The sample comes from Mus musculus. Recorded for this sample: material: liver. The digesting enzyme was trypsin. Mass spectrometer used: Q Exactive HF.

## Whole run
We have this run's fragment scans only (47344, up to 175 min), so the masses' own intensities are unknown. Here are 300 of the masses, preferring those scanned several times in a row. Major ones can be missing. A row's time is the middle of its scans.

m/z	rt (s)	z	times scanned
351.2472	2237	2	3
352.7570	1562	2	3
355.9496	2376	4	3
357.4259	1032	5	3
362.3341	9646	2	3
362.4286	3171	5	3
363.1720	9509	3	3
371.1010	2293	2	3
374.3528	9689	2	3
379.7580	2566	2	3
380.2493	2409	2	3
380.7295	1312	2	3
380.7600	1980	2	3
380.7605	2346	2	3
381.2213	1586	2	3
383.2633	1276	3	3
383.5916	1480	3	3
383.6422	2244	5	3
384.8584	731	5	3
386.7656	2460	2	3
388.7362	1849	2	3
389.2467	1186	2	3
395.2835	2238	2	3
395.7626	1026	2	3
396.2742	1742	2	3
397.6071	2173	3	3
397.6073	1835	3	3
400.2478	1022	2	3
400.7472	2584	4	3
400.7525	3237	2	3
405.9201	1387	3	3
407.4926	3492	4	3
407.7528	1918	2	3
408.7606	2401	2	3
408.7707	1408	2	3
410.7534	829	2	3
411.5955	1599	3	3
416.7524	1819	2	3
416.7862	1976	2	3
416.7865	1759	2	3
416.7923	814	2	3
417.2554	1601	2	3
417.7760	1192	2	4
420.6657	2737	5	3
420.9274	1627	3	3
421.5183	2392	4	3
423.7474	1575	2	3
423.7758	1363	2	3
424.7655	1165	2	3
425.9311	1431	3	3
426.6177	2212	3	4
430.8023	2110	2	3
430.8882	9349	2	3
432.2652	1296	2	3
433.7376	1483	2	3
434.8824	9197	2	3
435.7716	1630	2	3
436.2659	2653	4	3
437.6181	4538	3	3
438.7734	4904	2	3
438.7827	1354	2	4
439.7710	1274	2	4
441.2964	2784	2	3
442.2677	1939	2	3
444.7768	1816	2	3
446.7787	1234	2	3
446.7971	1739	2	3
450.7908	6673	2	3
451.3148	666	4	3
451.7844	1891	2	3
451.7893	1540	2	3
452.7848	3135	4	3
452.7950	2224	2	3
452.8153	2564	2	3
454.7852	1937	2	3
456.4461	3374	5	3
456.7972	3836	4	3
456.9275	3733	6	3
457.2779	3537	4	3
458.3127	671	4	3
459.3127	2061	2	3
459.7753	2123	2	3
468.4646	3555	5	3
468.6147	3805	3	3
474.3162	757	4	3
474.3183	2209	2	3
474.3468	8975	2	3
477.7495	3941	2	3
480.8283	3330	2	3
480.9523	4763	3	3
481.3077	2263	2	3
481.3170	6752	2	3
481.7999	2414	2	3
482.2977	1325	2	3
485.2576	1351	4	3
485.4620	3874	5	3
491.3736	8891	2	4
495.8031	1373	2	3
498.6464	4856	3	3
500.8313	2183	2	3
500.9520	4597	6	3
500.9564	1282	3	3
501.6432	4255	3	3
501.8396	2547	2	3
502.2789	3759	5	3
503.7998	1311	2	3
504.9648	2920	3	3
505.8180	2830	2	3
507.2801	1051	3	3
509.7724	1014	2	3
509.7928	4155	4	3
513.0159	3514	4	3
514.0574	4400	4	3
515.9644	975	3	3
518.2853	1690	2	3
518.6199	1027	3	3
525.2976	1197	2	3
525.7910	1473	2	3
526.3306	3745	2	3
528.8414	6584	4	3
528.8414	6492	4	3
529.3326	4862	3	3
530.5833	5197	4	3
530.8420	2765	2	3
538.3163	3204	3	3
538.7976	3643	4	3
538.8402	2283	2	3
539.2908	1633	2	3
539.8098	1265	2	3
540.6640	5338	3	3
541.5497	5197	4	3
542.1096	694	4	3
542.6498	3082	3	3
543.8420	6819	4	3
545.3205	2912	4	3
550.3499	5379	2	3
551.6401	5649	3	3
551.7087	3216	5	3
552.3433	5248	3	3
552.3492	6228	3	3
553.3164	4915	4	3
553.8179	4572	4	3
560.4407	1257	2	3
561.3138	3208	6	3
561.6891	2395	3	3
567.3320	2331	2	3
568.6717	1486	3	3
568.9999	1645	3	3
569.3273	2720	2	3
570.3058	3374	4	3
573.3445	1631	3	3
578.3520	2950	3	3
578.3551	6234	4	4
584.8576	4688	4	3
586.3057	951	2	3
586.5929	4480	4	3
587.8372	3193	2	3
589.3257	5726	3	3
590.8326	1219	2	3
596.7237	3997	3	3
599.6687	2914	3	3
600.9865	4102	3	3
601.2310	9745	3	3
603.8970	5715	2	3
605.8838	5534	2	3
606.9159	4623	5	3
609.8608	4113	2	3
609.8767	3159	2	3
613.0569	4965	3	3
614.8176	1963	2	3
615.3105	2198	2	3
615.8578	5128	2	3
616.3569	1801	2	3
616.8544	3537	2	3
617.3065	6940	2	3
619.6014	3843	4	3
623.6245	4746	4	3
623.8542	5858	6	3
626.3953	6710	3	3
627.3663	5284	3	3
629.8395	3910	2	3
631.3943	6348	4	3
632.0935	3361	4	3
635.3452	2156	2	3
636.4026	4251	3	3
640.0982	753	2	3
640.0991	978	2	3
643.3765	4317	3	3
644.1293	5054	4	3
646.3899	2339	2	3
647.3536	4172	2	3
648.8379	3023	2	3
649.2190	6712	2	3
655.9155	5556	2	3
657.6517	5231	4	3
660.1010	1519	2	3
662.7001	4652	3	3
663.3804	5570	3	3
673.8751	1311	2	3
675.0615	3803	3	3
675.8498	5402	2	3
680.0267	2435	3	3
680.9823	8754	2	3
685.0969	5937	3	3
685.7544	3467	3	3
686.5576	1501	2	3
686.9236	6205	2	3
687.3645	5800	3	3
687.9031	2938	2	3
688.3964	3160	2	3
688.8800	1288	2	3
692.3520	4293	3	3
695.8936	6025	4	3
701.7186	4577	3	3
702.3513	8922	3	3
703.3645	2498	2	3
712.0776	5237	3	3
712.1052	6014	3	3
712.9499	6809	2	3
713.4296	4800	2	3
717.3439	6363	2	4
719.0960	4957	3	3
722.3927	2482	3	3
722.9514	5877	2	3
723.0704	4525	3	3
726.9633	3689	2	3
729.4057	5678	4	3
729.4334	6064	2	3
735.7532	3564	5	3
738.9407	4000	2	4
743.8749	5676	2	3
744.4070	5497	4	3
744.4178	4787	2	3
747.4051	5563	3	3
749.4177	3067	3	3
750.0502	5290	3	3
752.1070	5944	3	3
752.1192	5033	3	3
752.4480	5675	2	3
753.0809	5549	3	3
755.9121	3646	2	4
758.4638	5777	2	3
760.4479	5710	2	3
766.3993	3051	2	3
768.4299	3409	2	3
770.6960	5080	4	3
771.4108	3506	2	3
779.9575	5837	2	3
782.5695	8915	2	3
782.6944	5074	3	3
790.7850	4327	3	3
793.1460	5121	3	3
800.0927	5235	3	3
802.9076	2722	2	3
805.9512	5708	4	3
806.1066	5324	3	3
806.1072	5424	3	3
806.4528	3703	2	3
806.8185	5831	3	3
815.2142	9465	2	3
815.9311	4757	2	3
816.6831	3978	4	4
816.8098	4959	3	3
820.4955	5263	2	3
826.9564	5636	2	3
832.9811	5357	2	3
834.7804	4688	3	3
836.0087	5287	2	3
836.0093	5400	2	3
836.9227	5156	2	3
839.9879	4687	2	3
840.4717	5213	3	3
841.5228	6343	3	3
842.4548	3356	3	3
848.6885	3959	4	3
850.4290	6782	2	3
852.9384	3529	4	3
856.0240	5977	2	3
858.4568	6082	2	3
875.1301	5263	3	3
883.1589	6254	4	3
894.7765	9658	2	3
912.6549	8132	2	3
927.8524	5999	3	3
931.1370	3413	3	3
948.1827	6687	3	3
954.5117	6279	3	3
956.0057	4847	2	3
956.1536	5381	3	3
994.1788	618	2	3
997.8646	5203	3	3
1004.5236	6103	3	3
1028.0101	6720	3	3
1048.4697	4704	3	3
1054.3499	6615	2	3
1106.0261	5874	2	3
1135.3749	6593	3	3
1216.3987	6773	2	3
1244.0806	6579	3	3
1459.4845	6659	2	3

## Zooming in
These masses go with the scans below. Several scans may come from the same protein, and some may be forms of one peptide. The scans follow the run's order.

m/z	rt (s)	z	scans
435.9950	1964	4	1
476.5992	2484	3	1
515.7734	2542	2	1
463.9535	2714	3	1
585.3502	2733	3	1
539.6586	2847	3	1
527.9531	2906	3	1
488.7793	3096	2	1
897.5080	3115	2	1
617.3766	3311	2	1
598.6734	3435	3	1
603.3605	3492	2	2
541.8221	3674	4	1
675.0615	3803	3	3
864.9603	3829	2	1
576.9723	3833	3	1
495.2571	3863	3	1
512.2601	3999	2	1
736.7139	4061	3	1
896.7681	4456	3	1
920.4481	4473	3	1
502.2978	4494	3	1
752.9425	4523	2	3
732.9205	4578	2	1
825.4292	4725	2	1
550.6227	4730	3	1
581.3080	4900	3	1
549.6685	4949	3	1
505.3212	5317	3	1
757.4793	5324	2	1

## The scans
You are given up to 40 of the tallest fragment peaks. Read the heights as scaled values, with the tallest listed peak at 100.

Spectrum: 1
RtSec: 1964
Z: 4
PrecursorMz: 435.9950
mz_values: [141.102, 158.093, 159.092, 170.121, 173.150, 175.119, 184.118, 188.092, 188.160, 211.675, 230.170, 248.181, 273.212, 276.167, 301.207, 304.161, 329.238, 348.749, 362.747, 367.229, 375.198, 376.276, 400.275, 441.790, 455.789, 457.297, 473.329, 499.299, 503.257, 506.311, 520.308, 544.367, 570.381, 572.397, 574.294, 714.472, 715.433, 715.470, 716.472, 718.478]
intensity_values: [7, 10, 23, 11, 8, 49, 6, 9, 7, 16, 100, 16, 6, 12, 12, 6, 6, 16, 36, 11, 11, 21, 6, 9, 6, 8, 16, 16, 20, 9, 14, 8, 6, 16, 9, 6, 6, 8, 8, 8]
Matches:
* (tmt)-HK(tmt)WEQAGAAER: 99%
Protein: H-2 class I histocompatibility antigen, D-K alpha chain (H2-D1, P14426) (or a close relative)
Explained peaks: y1-NH3 = 158.09 | immonium W = 159.09 | y1 = 175.12 | b1++ = 184.12 | cleaved tag = 230.17 | y2 = 304.16 | b2++ = 362.75 | b1 = 367.23 | y3 = 375.20 | b3++ = 455.79 | y5 = 503.26 | b4++ = 520.31 | y6 = 574.29

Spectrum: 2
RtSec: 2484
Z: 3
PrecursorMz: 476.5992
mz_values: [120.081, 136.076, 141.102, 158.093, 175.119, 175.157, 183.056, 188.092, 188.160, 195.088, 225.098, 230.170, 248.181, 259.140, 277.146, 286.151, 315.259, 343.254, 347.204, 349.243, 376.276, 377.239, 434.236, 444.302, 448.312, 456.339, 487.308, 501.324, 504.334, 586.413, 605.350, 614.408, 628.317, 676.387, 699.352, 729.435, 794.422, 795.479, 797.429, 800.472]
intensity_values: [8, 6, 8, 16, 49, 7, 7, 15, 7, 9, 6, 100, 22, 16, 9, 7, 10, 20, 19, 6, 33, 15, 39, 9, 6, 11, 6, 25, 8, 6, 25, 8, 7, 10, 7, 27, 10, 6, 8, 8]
Matches:
* (tmt)-LTGLDAGHSATR: 99%
Protein: Sulfate anion transporter 1 (Slc26a1, P58735)
Explained peaks: y1-NH3 = 158.09 | y1 = 175.12 | int. GH = 195.09 | int. HS = 225.10 | cleaved tag = 230.17 | y2-NH3 = 259.14 | y5-H2O++ = 277.15 | y5++ = 286.15 | a1 = 315.26 | b1 = 343.25 | y3 = 347.20 | y4 = 434.24 | b2 = 444.30 | b3 = 501.32 | a4 = 586.41 | b4 = 614.41 | y6 = 628.32 | y7 = 699.35 | b5 = 729.44 | b6 = 800.47

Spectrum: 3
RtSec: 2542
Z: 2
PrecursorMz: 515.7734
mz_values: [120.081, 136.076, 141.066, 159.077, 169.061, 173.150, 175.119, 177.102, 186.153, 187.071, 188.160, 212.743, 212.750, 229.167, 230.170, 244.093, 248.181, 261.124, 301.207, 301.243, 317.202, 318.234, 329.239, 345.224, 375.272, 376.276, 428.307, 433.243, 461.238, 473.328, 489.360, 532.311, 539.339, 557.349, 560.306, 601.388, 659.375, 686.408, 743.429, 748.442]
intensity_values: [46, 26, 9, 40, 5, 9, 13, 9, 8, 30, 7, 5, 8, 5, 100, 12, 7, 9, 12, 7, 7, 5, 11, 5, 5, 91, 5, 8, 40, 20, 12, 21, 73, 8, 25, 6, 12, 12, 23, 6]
Matches:
* TGEGFYK(tmt): 99%
Protein: Hydroxyacyl-coenzyme A dehydrogenase, mitochondrial (Hadh, Q61425)
Explained peaks: immonium F = 120.08 | immonium Y = 136.08 | b2-H2O = 141.07 | b2 = 159.08 | int. GE-H2O = 169.06 | int. GE = 187.07 | cleaved tag = 230.17 | int. GEG = 244.09 | y1 = 376.28 | y2 = 539.34 | y3 = 686.41 | y4 = 743.43

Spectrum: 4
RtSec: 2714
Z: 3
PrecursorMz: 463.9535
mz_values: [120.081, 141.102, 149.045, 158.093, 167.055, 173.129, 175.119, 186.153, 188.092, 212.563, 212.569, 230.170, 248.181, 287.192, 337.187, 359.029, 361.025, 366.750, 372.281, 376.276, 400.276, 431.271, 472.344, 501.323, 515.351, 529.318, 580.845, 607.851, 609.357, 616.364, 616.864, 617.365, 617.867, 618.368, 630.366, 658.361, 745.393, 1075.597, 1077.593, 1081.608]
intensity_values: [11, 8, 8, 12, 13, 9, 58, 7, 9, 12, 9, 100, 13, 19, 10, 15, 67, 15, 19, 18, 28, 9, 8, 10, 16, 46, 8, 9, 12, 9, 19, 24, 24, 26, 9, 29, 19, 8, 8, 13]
Matches:
* (tmt)-GIEESLK(tmt)R: 99%
Protein: Hydroxyacyl-coenzyme A dehydrogenase, mitochondrial (Hadh, Q61425)
Explained peaks: y1-NH3 = 158.09 | y1 = 175.12 | cleaved tag = 230.17 | b1 = 287.19 | y4++ = 366.75 | a2 = 372.28 | b2 = 400.28 | y5++ = 431.27 | a3 = 501.32 | y2-NH3 = 515.35 | b3 = 529.32 | a4 = 630.37 | b4 = 658.36 | b5 = 745.39

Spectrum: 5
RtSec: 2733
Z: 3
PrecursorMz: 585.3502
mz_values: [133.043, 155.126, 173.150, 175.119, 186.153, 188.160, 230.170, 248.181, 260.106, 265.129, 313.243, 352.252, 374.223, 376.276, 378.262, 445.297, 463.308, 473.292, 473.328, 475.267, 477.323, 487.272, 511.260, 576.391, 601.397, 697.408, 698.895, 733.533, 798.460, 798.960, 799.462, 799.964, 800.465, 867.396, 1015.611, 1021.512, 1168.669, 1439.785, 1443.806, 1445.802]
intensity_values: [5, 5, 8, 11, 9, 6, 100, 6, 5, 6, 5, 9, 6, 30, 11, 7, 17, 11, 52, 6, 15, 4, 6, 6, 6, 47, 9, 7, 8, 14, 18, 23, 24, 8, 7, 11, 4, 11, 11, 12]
Matches:
* (tmt)-GSVLPNSDK(tmt)K(tmt) plus a sodium ion in place of a proton (+21.982 Da), site not determined: 40%
Protein: Sterol carrier protein 2 (Scp2, P32020), if the peptide is right
Explained peaks: cleaved tag = 230.17 | b2 = 374.22 | y1 = 376.28 | a3 = 445.30 | b3 = 473.29 | y2 = 733.53 | b8 = 1021.51 | y6 = 1168.67

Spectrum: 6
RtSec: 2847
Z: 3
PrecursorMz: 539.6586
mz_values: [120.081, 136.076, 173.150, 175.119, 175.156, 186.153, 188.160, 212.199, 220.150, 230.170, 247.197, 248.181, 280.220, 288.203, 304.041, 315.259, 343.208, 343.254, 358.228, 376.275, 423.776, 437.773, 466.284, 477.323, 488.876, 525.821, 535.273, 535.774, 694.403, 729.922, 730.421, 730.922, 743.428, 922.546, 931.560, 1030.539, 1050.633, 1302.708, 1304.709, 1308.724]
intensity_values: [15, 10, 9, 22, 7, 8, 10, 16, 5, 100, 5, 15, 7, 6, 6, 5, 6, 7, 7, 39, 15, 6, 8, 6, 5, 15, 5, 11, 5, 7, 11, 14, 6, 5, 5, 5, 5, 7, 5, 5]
Matches:
* (tmt)-K(tmt)TGEGFYK(tmt): 99%
Protein: Hydroxyacyl-coenzyme A dehydrogenase, mitochondrial (Hadh, Q61425)
Explained peaks: immonium F = 120.08 | immonium Y = 136.08 | cleaved tag = 230.17 | y1 = 376.28 | b4++ = 437.77 | b5++ = 466.28 | y4 = 743.43 | b5 = 931.56 | y7 = 1030.54

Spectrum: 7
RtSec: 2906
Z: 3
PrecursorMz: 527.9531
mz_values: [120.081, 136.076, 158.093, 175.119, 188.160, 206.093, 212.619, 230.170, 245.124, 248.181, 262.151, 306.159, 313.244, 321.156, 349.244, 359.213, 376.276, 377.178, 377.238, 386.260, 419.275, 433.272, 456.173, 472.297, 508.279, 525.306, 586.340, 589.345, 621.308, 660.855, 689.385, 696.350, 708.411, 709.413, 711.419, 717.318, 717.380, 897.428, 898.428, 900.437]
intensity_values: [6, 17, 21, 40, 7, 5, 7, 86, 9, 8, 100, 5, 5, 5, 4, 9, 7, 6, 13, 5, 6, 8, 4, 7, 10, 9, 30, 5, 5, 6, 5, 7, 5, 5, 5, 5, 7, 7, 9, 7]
Matches:
* (tmt)-FMK(tmt)PGGEN(deam)SR: 99%
Protein: Sterol carrier protein 2 (Scp2, P32020)
Explained peaks: immonium F = 120.08 | y1-NH3 = 158.09 | y1 = 175.12 | cleaved tag = 230.17 | y2-NH3 = 245.12 | y2 = 262.15 | a1 = 349.24 | y3 = 377.18 | b1 = 377.24 | b3++ = 433.27 | int. PGGEN(deam) = 456.17 | b2 = 508.28 | b8++ = 660.86 | y7 = 717.32

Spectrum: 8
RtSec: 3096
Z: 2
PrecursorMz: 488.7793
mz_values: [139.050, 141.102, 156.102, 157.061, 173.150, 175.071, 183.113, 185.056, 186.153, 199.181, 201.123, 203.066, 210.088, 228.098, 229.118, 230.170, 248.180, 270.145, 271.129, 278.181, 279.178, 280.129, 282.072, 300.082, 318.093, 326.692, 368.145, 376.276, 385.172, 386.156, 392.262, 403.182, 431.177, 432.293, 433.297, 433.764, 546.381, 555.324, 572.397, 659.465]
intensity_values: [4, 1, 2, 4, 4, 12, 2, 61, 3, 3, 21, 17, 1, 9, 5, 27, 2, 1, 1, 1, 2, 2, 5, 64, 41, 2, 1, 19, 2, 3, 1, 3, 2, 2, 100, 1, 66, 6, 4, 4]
Matches:
* DSDILGK(tmt): 95%
Protein: 10 kDa heat shock protein, mitochondrial (Hspe1, Q64433)
Explained peaks: a2 = 175.07 | b2-H2O = 185.06 | int. DI-CO = 201.12 | b2 = 203.07 | int. DI = 229.12 | cleaved tag = 230.17 | b3-H2O = 300.08 | b3 = 318.09 | y1 = 376.28 | a4 = 403.18 | b4 = 431.18 | y2 = 433.30 | y3 = 546.38 | y4 = 659.47

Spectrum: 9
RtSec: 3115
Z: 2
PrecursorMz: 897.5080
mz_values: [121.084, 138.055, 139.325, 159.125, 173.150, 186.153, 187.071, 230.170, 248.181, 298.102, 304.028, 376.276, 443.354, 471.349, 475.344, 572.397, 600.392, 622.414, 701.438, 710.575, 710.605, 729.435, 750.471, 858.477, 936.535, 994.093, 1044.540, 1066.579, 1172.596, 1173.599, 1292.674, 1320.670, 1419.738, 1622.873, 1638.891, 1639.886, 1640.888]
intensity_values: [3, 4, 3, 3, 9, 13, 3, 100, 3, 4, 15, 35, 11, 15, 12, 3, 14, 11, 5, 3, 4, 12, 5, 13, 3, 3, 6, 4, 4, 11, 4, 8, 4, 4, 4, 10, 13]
Matches:
* K(tmt)LEEEGEQFVK(tmt): 98%
Protein: Sterol carrier protein 2 (Scp2, P32020)
Explained peaks: cleaved tag = 230.17 | y1 = 376.28 | a2 = 443.35 | b2 = 471.35 | y2 = 475.34 | a3 = 572.40 | b3 = 600.39 | y3 = 622.41 | a4 = 701.44 | b4 = 729.44 | y4 = 750.47 | b5 = 858.48 | y6 = 936.54 | b7 = 1044.54 | b8 = 1172.60

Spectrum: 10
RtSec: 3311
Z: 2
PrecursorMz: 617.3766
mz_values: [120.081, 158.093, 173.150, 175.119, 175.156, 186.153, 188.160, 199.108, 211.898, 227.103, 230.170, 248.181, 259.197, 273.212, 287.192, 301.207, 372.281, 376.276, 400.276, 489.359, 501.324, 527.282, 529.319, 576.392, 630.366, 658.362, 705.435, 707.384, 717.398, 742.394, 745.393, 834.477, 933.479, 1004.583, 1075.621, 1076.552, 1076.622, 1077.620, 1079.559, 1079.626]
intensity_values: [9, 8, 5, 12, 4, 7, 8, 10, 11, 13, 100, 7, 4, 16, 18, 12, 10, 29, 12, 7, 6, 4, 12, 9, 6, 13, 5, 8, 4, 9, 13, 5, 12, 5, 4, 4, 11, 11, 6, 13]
Against scan 4, the neutral mass is about 156.10 Da lighter. Recurring here: scan 4's b1, b2, b3, b4 and b5.
Matches:
* (tmt)-GIEESLK(tmt): 99%
Protein: Hydroxyacyl-coenzyme A dehydrogenase, mitochondrial (Hadh, Q61425)
Explained peaks: cleaved tag = 230.17 | a1 = 259.20 | b1 = 287.19 | a2 = 372.28 | y1 = 376.28 | b2 = 400.28 | y2 = 489.36 | a3 = 501.32 | b3 = 529.32 | y3 = 576.39 | a4 = 630.37 | b4 = 658.36 | y4 = 705.44 | a5 = 717.40 | b5 = 745.39 | y5 = 834.48

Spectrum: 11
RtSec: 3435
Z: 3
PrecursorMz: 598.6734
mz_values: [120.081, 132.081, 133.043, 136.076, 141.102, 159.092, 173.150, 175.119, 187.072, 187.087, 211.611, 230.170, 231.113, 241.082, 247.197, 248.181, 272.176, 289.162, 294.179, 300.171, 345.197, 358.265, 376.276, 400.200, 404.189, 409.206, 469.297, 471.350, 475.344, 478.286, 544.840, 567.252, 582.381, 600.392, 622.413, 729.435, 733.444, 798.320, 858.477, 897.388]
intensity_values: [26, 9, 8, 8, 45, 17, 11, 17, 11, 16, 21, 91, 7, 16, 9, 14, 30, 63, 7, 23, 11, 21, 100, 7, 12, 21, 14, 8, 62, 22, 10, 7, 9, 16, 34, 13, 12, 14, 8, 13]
The same neutral mass as scan 9, in a different charge state, but 5 min later. Shared peaks include scan 9's b2, b3, b4, b5, y1, y2 and y3.
Matches:
* K(tmt)LEEEGEQFVK(tmt): 90%
* (tmt)-KLEEEGEQFVK(tmt): 10%
Too few site-determining ions to place the modification firmly.
Protein: Sterol carrier protein 2 (Scp2, P32020)
Explained peaks for the first candidate: immonium F = 120.08 | cleaved tag = 230.17 | y1-H2O = 358.27 | y1 = 376.28 | b2 = 471.35 | y2 = 475.34 | b3-H2O = 582.38 | b3 = 600.39 | y3 = 622.41 | b4 = 729.44 | y4-NH3 = 733.44 | b5 = 858.48

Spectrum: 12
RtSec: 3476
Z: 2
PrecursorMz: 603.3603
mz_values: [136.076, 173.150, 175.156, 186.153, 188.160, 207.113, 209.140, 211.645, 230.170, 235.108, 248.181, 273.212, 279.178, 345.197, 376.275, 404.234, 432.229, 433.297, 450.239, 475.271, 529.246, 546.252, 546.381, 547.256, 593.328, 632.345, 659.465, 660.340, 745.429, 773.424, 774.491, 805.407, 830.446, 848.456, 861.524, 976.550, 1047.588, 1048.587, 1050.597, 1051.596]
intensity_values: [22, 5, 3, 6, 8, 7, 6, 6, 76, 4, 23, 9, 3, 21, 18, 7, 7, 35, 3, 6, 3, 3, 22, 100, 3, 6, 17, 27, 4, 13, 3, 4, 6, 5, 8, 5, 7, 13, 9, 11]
Relative to scan 8, this peptide measures about 229.16 Da heavier. Shared peaks include that scan's y1, y2, y3 and y4. Shifted by that mass: scan 8's b2 to 432.23, b3 to 547.26, b4 to 660.34.
Matches:
* (tmt)-DSDILGK(tmt): 99%
Protein: 10 kDa heat shock protein, mitochondrial (Hspe1, Q64433)
Explained peaks: cleaved tag = 230.17 | b1 = 345.20 | y1 = 376.28 | a2 = 404.23 | b2 = 432.23 | y2 = 433.30 | b3-H2O = 529.25 | y3 = 546.38 | b3 = 547.26 | a4 = 632.35 | y4 = 659.47 | b4 = 660.34 | a5 = 745.43 | b5 = 773.42 | y5 = 774.49 | b6 = 830.45 | y6 = 861.52

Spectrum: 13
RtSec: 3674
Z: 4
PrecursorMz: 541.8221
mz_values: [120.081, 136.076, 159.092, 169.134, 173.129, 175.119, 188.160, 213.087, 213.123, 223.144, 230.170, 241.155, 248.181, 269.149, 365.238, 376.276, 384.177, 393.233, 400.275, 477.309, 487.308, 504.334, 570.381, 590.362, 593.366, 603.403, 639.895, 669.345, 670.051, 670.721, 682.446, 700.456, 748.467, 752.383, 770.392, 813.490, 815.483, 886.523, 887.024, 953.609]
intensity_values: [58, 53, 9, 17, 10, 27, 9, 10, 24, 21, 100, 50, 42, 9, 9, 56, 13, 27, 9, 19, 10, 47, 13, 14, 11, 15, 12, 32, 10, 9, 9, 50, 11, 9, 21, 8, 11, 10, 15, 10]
Matches:
* (tmt)-YFETVVSRPGLGK(tmt)PR: 90%
Protein: a variant or close relative of H-2 class I histocompatibility antigen, D-K alpha chain (H2-D1, P14426)
Explained peaks: immonium F = 120.08 | immonium Y = 136.08 | y1 = 175.12 | cleaved tag = 230.17 | a1 = 365.24 | b1 = 393.23 | y5++ = 400.28 | y7++ = 477.31 | y9-NH3++ = 590.36 | y10-NH3++ = 639.90 | b3 = 669.35 | int. PGLGK(tmt) = 682.45 | y12++ = 748.47 | b4-H2O = 752.38 | b4 = 770.39 | y14++ = 886.52 | y14++ isotope = 887.02 | y7 = 953.61

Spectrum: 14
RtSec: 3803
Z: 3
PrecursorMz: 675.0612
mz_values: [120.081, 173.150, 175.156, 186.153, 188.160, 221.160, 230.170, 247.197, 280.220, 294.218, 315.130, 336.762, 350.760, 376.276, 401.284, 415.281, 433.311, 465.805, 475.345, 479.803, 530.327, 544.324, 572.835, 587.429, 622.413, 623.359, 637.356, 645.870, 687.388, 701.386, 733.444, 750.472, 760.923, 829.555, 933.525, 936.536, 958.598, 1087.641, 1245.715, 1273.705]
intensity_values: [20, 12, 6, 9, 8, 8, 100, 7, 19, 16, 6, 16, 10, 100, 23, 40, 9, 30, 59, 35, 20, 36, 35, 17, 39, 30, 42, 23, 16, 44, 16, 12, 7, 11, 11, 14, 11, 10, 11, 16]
Compared with scan 9, this peptide measures about 229.16 Da heavier. Recurring here: that scan's y1, y2, y3, y4 and y6. Moved by the same mass: scan 9's b3 to 829.56, b4 to 958.60, b5 to 1087.64, b7 to 1273.71.
Matches:
* (tmt)-K(tmt)LEEEGEQFVK(tmt): 99%
Protein: Sterol carrier protein 2 (Scp2, P32020)
Explained peaks: immonium F = 120.08 | cleaved tag = 230.17 | b1++ = 294.22 | int. GEQ = 315.13 | b2++ = 350.76 | y1 = 376.28 | b3++ = 415.28 | y2 = 475.35 | b4++ = 479.80 | b5++ = 544.32 | b6++ = 572.84 | b1 = 587.43 | y3 = 622.41 | b7++ = 637.36 | b8++ = 701.39 | y4-NH3 = 733.44 | y4 = 750.47 | b3 = 829.56 | y6 = 936.54 | b4 = 958.60 | b5 = 1087.64 | a7 = 1245.72 | b7 = 1273.71

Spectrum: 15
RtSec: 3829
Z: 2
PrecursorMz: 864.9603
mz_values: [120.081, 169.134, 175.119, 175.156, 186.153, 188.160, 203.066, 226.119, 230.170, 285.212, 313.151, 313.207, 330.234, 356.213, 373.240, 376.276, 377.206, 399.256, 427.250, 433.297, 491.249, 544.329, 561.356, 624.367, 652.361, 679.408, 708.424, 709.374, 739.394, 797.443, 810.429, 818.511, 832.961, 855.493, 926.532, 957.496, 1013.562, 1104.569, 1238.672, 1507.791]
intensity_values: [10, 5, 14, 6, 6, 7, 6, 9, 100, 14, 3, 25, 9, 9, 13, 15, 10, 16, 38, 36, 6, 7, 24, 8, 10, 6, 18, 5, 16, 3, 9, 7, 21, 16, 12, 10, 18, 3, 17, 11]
Matches:
* (tmt)-M(ox)NPQSAFFQGK(tmt): 99%
Protein: Sterol carrier protein 2 (Scp2, P32020)
Explained peaks: immonium F = 120.08 | cleaved tag = 230.17 | int. PQS = 313.15 | y1 = 376.28 | b1 = 377.21 | b2-CH4SO = 427.25 | y2 = 433.30 | b2 = 491.25 | y3-NH3 = 544.33 | y3 = 561.36 | b4-CH4SO = 652.36 | y4 = 708.42 | b5-CH4SO = 739.39 | b6-CH4SO = 810.43 | parent-CH4SO++ = 832.96 | y5 = 855.49 | y6 = 926.53 | b7-CH4SO = 957.50 | y7 = 1013.56 | b8-CH4SO = 1104.57 | y9 = 1238.67

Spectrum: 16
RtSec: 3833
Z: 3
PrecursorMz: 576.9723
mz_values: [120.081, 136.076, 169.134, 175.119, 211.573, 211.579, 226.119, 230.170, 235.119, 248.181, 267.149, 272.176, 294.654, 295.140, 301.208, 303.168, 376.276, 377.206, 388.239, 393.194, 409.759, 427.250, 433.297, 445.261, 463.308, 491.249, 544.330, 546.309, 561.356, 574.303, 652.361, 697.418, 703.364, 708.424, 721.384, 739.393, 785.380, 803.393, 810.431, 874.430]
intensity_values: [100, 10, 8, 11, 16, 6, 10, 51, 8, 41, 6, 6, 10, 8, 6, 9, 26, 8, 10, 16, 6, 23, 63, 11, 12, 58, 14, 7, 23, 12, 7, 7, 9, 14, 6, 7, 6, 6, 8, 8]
Same neutral mass as scan 15, in a different charge state and at about the same time. Recurring here: that scan's b1, b2, y1, y2, y3 and y4.
Matches:
* (tmt)-M(ox)NPQSAFFQGK(tmt): 90%
Protein: Sterol carrier protein 2 (Scp2, P32020)
Explained peaks: immonium F = 120.08 | int. PQ = 226.12 | cleaved tag = 230.17 | y1 = 376.28 | b1 = 377.21 | b2-CH4SO = 427.25 | y2 = 433.30 | b2 = 491.25 | y3-NH3 = 544.33 | y3 = 561.36 | b4-CH4SO = 652.36 | y4 = 708.42 | b5-CH4SO = 739.39 | b5-H2O = 785.38 | b5 = 803.39 | b6-CH4SO = 810.43 | b6 = 874.43

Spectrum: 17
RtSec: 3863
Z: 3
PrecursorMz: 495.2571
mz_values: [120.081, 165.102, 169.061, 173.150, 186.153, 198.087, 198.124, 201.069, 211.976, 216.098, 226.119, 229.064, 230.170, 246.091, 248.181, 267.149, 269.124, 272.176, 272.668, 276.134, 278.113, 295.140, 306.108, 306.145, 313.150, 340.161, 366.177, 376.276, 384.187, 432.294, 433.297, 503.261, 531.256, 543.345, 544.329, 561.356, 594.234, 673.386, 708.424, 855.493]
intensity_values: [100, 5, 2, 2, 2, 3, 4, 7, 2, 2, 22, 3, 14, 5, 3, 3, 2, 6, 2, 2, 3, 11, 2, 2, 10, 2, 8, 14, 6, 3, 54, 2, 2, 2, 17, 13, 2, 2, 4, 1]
Against scan 16, the neutral mass is about 245.15 Da lighter. The peaks in common include that scan's y1, y2, y3 and y4.
Matches:
* MNPQSAFFQGK(tmt): 99%
Protein: Sterol carrier protein 2 (Scp2, P32020)
Explained peaks: immonium F = 120.08 | int. QS-H2O = 198.09 | int. PQ-CO = 198.12 | int. QS = 216.10 | int. PQ = 226.12 | b2-NH3 = 229.06 | cleaved tag = 230.17 | b2 = 246.09 | y3-NH3++ = 272.67 | int. FQ = 276.13 | int. PQS-H2O = 295.14 | int. SAF = 306.15 | int. PQS = 313.15 | int. NPQ = 340.16 | y1 = 376.28 | int. PQSA = 384.19 | y2 = 433.30 | int. PQSAF = 531.26 | y3-H2O = 543.35 | y3-NH3 = 544.33 | y3 = 561.36 | y4 = 708.42 | y5 = 855.49

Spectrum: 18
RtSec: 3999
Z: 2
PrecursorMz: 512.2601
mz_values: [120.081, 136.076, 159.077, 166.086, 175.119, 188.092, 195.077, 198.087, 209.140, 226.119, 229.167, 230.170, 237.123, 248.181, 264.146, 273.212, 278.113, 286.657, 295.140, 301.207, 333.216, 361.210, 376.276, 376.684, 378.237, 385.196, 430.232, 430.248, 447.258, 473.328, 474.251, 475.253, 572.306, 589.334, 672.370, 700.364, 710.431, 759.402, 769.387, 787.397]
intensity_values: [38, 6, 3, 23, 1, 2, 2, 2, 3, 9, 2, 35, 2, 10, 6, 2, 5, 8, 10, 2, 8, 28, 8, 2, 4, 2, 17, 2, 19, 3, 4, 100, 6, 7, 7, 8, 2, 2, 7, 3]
Matches:
* (tmt)-MNPQSAF: 99%
Protein: Sterol carrier protein 2 (Scp2, P32020)
Explained peaks: immonium F = 120.08 | int. SA = 159.08 | y1 = 166.09 | int. PQ = 226.12 | cleaved tag = 230.17 | y2 = 237.12 | a1 = 333.22 | b1 = 361.21 | a2 = 447.26 | b2 = 475.25 | b3 = 572.31 | a4 = 672.37 | b4 = 700.36 | a5 = 759.40 | b5-H2O = 769.39 | b5 = 787.40

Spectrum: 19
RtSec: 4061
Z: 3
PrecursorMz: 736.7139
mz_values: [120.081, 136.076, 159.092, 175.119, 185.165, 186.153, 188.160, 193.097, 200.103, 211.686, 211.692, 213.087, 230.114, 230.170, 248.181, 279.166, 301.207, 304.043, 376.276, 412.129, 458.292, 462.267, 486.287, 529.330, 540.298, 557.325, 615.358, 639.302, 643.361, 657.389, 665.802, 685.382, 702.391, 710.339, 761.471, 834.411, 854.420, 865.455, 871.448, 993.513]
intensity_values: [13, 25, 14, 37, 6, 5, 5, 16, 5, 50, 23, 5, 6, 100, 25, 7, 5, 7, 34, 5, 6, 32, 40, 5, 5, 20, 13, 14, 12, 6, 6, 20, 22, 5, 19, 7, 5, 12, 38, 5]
Matches:
* (tmt)-AGQAQADLETQYSALQQR as its M+1 isotope: 99%
Protein: Golgb1 protein (Golgb1, B2RWW2)
Explained peaks: immonium Y = 136.08 | y1 = 175.12 | cleaved tag = 230.17 | b1 = 301.21 | a3 = 458.29 | b3 = 486.29 | a4 = 529.33 | b4-NH3 = 540.30 | b4 = 557.33 | y5 = 615.36 | a5 = 657.39 | b5 = 685.38 | y6 = 702.39 | b7-NH3 = 854.42 | y7 = 865.46 | b7 = 871.45 | y8 = 993.51

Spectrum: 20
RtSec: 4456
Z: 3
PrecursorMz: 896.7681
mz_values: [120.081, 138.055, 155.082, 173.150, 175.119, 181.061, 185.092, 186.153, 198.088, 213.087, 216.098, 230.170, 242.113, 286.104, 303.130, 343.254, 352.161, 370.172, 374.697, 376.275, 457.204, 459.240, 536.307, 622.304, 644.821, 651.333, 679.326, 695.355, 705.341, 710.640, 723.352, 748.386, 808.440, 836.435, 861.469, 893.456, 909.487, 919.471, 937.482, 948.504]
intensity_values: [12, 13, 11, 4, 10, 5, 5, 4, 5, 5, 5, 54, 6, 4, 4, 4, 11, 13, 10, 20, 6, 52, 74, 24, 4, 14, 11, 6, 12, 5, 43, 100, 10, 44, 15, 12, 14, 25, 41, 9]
Matches:
* (tmt)-GGDYTLTPGSQSSEMSLPDC(cam)K(tmt): 99%
Protein: H-2 class I histocompatibility antigen, D-K alpha chain (H2-D1, P14426)
Explained peaks: int. PG = 155.08 | int. PD-CO = 185.09 | int. SQ-H2O = 198.09 | int. PD = 213.09 | int. SQ = 216.10 | cleaved tag = 230.17 | int. PGS = 242.11 | int. SQS = 303.13 | int. PGSQ = 370.17 | y4++ = 374.70 | y1 = 376.28 | int. PGSQS = 457.20 | b3 = 459.24 | y2 = 536.31 | b4 = 622.30 | y3 = 651.33 | a5 = 695.36 | b5-H2O = 705.34 | b5 = 723.35 | y4 = 748.39 | a6 = 808.44 | b6 = 836.44 | y5 = 861.47 | a7 = 909.49 | b7-H2O = 919.47 | b7 = 937.48 | y6 = 948.50

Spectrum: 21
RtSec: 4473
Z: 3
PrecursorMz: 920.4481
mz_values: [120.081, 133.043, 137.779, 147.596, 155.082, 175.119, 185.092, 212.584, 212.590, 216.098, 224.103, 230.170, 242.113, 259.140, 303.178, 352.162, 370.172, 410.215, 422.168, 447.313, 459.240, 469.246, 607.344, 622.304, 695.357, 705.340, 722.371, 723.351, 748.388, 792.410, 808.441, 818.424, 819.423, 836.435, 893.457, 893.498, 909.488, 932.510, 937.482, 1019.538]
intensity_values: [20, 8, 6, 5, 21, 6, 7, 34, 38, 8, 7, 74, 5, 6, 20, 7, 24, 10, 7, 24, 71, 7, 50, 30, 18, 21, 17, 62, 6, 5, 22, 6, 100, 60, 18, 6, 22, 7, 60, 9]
Relative to scan 20, this peptide measures about 71.04 Da heavier. The peaks in common include scan 20's b3, b4, b5, b6 and b7. Shifted by that mass, divided by the ion's charge: that scan's y1 to 447.31 (y2 here), y2 to 607.34 (y3 here), y3 to 722.37 (y4 here), y4 to 819.42 (y5 here), y4++ to 410.22 (y5++ here).
Matches:
* (tmt)-GGDYTLTPGSQSSEMSLPDC(cam)K(tmt)A: 99%
Protein: H-2 class I histocompatibility antigen, D-K alpha chain (H2-D1, P14426)
Explained peaks: immonium C(cam) = 133.04 | int. PG = 155.08 | int. SQ = 216.10 | int. PGS-H2O = 224.10 | cleaved tag = 230.17 | int. PGS = 242.11 | int. PGSQ = 370.17 | y5++ = 410.22 | y2 = 447.31 | b3 = 459.24 | y3 = 607.34 | b4 = 622.30 | a5 = 695.36 | b5-H2O = 705.34 | y4 = 722.37 | b5 = 723.35 | a6 = 808.44 | b6-H2O = 818.42 | y5 = 819.42 | b6 = 836.44 | a7 = 909.49 | y6 = 932.51 | b7 = 937.48 | y7 = 1019.54

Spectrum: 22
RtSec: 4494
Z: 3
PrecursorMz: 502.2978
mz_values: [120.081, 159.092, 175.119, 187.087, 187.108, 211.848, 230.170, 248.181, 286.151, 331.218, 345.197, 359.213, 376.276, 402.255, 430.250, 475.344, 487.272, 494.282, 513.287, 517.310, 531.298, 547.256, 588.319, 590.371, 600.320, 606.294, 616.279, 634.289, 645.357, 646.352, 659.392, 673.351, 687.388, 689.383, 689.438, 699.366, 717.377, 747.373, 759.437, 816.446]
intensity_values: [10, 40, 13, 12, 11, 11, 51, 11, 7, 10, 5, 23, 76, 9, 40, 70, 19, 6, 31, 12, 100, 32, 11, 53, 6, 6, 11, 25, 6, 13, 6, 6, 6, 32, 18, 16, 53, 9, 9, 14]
Matches:
* (tmt)-EATWVVDVK(tmt): 99%
Protein: Sterol carrier protein 2 (Scp2, P32020)
Explained peaks: immonium W = 159.09 | cleaved tag = 230.17 | a1 = 331.22 | b1 = 359.21 | y1 = 376.28 | a2 = 402.26 | b2 = 430.25 | y2 = 475.34 | b3-H2O = 513.29 | b3 = 531.30 | y3 = 590.37 | a4 = 689.38 | y4 = 689.44 | b4-H2O = 699.37 | b4 = 717.38 | b5 = 816.45

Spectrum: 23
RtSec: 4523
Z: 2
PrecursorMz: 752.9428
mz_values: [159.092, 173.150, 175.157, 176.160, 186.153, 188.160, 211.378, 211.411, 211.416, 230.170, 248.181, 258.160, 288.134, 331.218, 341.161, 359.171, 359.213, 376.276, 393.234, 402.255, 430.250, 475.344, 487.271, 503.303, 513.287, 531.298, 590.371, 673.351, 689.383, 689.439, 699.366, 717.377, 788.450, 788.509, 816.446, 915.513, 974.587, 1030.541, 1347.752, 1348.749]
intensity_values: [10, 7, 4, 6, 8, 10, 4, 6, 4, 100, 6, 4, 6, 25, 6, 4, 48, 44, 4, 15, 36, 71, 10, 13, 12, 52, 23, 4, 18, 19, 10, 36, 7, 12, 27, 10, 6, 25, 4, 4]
The same neutral mass as scan 22, at another charge and at about the same time. The peaks in common include that scan's b2, b3, b4, b5, y1, y2, y3 and y4.
Matches:
* (tmt)-EATWVVDVK(tmt): 99%
Protein: Sterol carrier protein 2 (Scp2, P32020)
Explained peaks: immonium W = 159.09 | cleaved tag = 230.17 | int. TW = 288.13 | a1 = 331.22 | int. ATW-H2O = 341.16 | int. ATW = 359.17 | b1 = 359.21 | y1 = 376.28 | a2 = 402.26 | b2 = 430.25 | y2 = 475.34 | a3 = 503.30 | b3-H2O = 513.29 | b3 = 531.30 | y3 = 590.37 | a4 = 689.38 | y4 = 689.44 | b4-H2O = 699.37 | b4 = 717.38 | a5 = 788.45 | y5 = 788.51 | b5 = 816.45 | b6 = 915.51 | y6 = 974.59 | b7 = 1030.54

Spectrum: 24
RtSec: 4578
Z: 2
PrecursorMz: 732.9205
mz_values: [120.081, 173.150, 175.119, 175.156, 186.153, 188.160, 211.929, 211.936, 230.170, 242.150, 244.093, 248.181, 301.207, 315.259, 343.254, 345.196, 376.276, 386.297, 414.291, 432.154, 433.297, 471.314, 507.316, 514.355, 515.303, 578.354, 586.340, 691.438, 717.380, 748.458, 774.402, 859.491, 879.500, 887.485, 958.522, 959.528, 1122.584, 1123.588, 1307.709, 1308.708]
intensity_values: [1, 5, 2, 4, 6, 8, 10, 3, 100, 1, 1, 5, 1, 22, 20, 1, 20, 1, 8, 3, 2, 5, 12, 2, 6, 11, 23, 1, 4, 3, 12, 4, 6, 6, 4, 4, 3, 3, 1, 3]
Matches:
* (tmt)-IAGN(deam)MGLAMK(tmt): 99%
Protein: Sterol carrier protein 2 (Scp2, P32020)
Explained peaks: cleaved tag = 230.17 | int. GLA = 242.15 | int. AGN(deam) = 244.09 | a1 = 315.26 | b1 = 343.25 | y1 = 376.28 | a2 = 386.30 | b2 = 414.29 | b3 = 471.31 | y2 = 507.32 | y3 = 578.35 | b4 = 586.34 | y4 = 691.44 | b5 = 717.38 | y5 = 748.46 | b6 = 774.40 | a7 = 859.49 | y6 = 879.50 | b7 = 887.49 | b8 = 958.52 | b8 isotope = 959.53 | y9 = 1122.58 | y9 isotope = 1123.59

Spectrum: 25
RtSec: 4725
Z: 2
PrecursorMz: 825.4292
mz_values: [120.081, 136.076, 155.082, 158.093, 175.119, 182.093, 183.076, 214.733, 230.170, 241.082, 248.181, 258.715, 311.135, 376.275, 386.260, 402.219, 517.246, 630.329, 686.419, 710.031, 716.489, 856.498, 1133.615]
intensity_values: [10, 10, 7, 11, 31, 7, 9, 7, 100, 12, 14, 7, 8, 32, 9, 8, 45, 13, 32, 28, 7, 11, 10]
Matches:
* (tmt)-GDDILLSPC(cam)FQR: 90%
Protein: L-gulonolactone oxidase (Gulo, P58710)
Explained peaks: immonium F = 120.08 | y1-NH3 = 158.09 | y1 = 175.12 | cleaved tag = 230.17 | b2 = 402.22 | b3 = 517.25 | b4 = 630.33 | b6 = 856.50 | y9 = 1133.62

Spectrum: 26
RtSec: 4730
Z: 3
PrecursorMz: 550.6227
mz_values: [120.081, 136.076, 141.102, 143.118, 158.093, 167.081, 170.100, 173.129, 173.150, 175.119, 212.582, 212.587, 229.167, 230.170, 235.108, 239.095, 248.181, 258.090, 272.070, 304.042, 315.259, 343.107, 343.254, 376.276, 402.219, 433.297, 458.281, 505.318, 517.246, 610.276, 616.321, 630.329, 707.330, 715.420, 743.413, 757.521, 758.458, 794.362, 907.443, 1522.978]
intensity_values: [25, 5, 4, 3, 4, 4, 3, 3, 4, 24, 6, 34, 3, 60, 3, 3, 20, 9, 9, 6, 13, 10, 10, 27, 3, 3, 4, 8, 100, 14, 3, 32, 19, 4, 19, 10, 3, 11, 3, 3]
Same neutral mass as scan 25, in a different charge state and at about the same time. The peaks in common include that scan's b2, b3, b4 and y1.
Matches:
* (tmt)-GDDILLSPC(cam)FQR: 99%
Protein: L-gulonolactone oxidase (Gulo, P58710)
Explained peaks: immonium F = 120.08 | y1-NH3 = 158.09 | y1 = 175.12 | cleaved tag = 230.17 | int. PC(cam) = 258.09 | b2 = 402.22 | b3 = 517.25 | y4 = 610.28 | b4 = 630.33 | y5 = 707.33 | a5 = 715.42 | b5 = 743.41 | y6 = 794.36 | y7 = 907.44

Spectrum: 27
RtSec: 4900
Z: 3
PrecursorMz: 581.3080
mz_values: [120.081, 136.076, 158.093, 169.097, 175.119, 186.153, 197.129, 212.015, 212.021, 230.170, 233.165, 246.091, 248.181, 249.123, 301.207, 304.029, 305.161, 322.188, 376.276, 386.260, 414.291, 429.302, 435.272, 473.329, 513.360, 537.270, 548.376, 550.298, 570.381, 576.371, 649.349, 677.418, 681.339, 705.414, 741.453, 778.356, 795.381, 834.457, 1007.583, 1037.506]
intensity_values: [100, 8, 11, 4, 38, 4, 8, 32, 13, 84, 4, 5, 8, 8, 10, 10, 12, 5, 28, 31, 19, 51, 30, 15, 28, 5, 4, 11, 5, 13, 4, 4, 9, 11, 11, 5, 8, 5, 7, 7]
Matches: not identified

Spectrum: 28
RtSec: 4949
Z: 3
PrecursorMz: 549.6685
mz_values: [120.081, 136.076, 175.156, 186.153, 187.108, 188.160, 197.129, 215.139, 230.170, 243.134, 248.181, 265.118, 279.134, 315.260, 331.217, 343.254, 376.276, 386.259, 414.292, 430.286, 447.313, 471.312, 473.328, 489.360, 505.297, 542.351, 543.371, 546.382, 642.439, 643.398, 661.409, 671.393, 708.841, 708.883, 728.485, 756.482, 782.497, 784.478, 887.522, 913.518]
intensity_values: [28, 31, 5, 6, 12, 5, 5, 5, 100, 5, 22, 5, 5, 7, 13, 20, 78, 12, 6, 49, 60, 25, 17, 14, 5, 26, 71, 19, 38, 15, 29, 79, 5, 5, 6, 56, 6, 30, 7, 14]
Matches:
* (tmt)-TVIVNMVDVAK(tmt): 99%
Protein: Eukaryotic translation initiation factor 5 (Eif5, P59325)
Explained peaks: cleaved tag = 230.17 | b1 = 331.22 | y1 = 376.28 | b2 = 430.29 | y2 = 447.31 | b3 = 543.37 | y3 = 546.38 | b4 = 642.44 | y4-H2O = 643.40 | y4 = 661.41 | a5 = 728.49 | b5 = 756.48 | b6 = 887.52

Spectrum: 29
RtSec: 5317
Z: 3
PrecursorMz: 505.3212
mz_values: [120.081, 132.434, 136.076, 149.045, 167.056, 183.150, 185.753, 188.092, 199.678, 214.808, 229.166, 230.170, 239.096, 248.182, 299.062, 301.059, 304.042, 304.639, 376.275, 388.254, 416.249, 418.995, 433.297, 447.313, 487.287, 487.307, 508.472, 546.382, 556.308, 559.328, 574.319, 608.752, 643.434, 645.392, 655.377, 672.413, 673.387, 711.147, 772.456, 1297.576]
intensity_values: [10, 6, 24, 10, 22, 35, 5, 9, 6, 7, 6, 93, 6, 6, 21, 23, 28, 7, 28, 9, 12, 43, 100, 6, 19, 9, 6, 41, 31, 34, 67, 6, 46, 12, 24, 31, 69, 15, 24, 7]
Matches:
* (tmt)-WASVVVPLGK(tmt): 99%
Protein: H-2 class I histocompatibility antigen, D-K alpha chain (H2-D1, P14426) (or a close relative)
Explained peaks: cleaved tag = 230.17 | y1 = 376.28 | a1 = 388.25 | b1 = 416.25 | y2 = 433.30 | b2 = 487.29 | y3 = 546.38 | b3-H2O = 556.31 | b3 = 574.32 | y4 = 643.43 | a4 = 645.39 | b4-H2O = 655.38 | b4 = 673.39 | b5 = 772.46

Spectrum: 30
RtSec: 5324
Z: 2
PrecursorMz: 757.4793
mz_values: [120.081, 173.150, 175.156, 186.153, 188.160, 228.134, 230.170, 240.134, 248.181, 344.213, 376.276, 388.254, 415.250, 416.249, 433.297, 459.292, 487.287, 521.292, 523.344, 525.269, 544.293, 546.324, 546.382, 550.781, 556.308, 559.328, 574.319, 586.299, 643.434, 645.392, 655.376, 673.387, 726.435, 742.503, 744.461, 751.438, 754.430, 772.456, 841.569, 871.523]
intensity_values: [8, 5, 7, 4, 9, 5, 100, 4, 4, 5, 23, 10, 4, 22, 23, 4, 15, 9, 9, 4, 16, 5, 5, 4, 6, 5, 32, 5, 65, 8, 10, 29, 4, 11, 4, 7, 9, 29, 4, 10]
Same neutral mass as scan 29, in a different charge state and at about the same time. Recurring here: scan 29's b2, b3, b4, b5, y1, y2, y3 and y4.
Matches:
* (tmt)-WASVVVPLGK(tmt): 99%
Protein: H-2 class I histocompatibility antigen, D-K alpha chain (H2-D1, P14426) (or a close relative)
Explained peaks: cleaved tag = 230.17 | y1 = 376.28 | a1 = 388.25 | b1 = 416.25 | y2 = 433.30 | a2 = 459.29 | b2 = 487.29 | a3 = 546.32 | y3 = 546.38 | b3-H2O = 556.31 | b3 = 574.32 | y4 = 643.43 | a4 = 645.39 | b4-H2O = 655.38 | b4 = 673.39 | y5 = 742.50 | a5 = 744.46 | b5 = 772.46 | y6 = 841.57 | b6 = 871.52

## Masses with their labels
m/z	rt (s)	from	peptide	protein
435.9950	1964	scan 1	(tmt)-HK(tmt)WEQAGAAER	H2-D1 (or a close relative)
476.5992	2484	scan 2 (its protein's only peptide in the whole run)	(tmt)-LTGLDAGHSATR	Slc26a1 (rests on one peptide)
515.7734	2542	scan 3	TGEGFYK(tmt)	Hadh
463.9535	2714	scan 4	(tmt)-GIEESLK(tmt)R	Hadh
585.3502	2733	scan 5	(tmt)-GSVLPNSDK(tmt)K(tmt) plus a sodium ion in place of a proton (+21.982 Da), site not determined (only a guess)	Scp2, if the peptide is right
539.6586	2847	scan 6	(tmt)-K(tmt)TGEGFYK(tmt)	Hadh
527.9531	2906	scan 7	(tmt)-FMK(tmt)PGGEN(deam)SR	Scp2
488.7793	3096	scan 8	DSDILGK(tmt)	Hspe1
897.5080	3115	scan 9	K(tmt)LEEEGEQFVK(tmt)	Scp2
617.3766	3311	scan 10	(tmt)-GIEESLK(tmt)	Hadh
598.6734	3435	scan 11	K(tmt)LEEEGEQFVK(tmt) (site uncertain)	Scp2
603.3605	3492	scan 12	(tmt)-DSDILGK(tmt)	Hspe1
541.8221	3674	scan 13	(tmt)-YFETVVSRPGLGK(tmt)PR	a variant or close relative of H2-D1
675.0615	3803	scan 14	(tmt)-K(tmt)LEEEGEQFVK(tmt)	Scp2
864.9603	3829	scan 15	(tmt)-M(ox)NPQSAFFQGK(tmt)	Scp2
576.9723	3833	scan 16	(tmt)-M(ox)NPQSAFFQGK(tmt)	Scp2
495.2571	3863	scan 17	MNPQSAFFQGK(tmt)	Scp2
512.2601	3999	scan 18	(tmt)-MNPQSAF	Scp2
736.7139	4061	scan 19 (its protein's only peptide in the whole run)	(tmt)-AGQAQADLETQYSALQQR as its M+1 isotope	Golgb1 (rests on one peptide)
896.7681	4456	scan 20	(tmt)-GGDYTLTPGSQSSEMSLPDC(cam)K(tmt)	H2-D1
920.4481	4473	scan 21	(tmt)-GGDYTLTPGSQSSEMSLPDC(cam)K(tmt)A	H2-D1
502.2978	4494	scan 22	(tmt)-EATWVVDVK(tmt)	Scp2
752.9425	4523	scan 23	(tmt)-EATWVVDVK(tmt)	Scp2
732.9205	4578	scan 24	(tmt)-IAGN(deam)MGLAMK(tmt)	Scp2
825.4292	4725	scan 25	(tmt)-GDDILLSPC(cam)FQR	Gulo
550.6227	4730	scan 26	(tmt)-GDDILLSPC(cam)FQR	Gulo
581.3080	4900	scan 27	unlabelled	-
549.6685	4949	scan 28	(tmt)-TVIVNMVDVAK(tmt)	Eif5
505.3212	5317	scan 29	(tmt)-WASVVVPLGK(tmt)	H2-D1 (or a close relative)
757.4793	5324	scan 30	(tmt)-WASVVVPLGK(tmt)	H2-D1 (or a close relative)

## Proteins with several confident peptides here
- Scans 1, 13, 20, 21, 29 and 30: 5 peptides of H-2 class I histocompatibility antigen, D-K alpha chain (H2-D1, P14426) or of its close relatives.
- Scans 3, 4, 6 and 10: 4 peptides of Hydroxyacyl-coenzyme A dehydrogenase, mitochondrial (Hadh, Q61425). These scans cover residues 69-76 and 305-312 of its 314 residues.
- Scans 7, 9, 11, 14, 15, 16, 17, 18, 22, 23 and 24: 6 peptides of Sterol carrier protein 2 (Scp2, P32020). These scans cover residues 24-33, 443-453, 471-479, 512-522 and 525-534 of its 547 residues. Scan 5 may belong here too.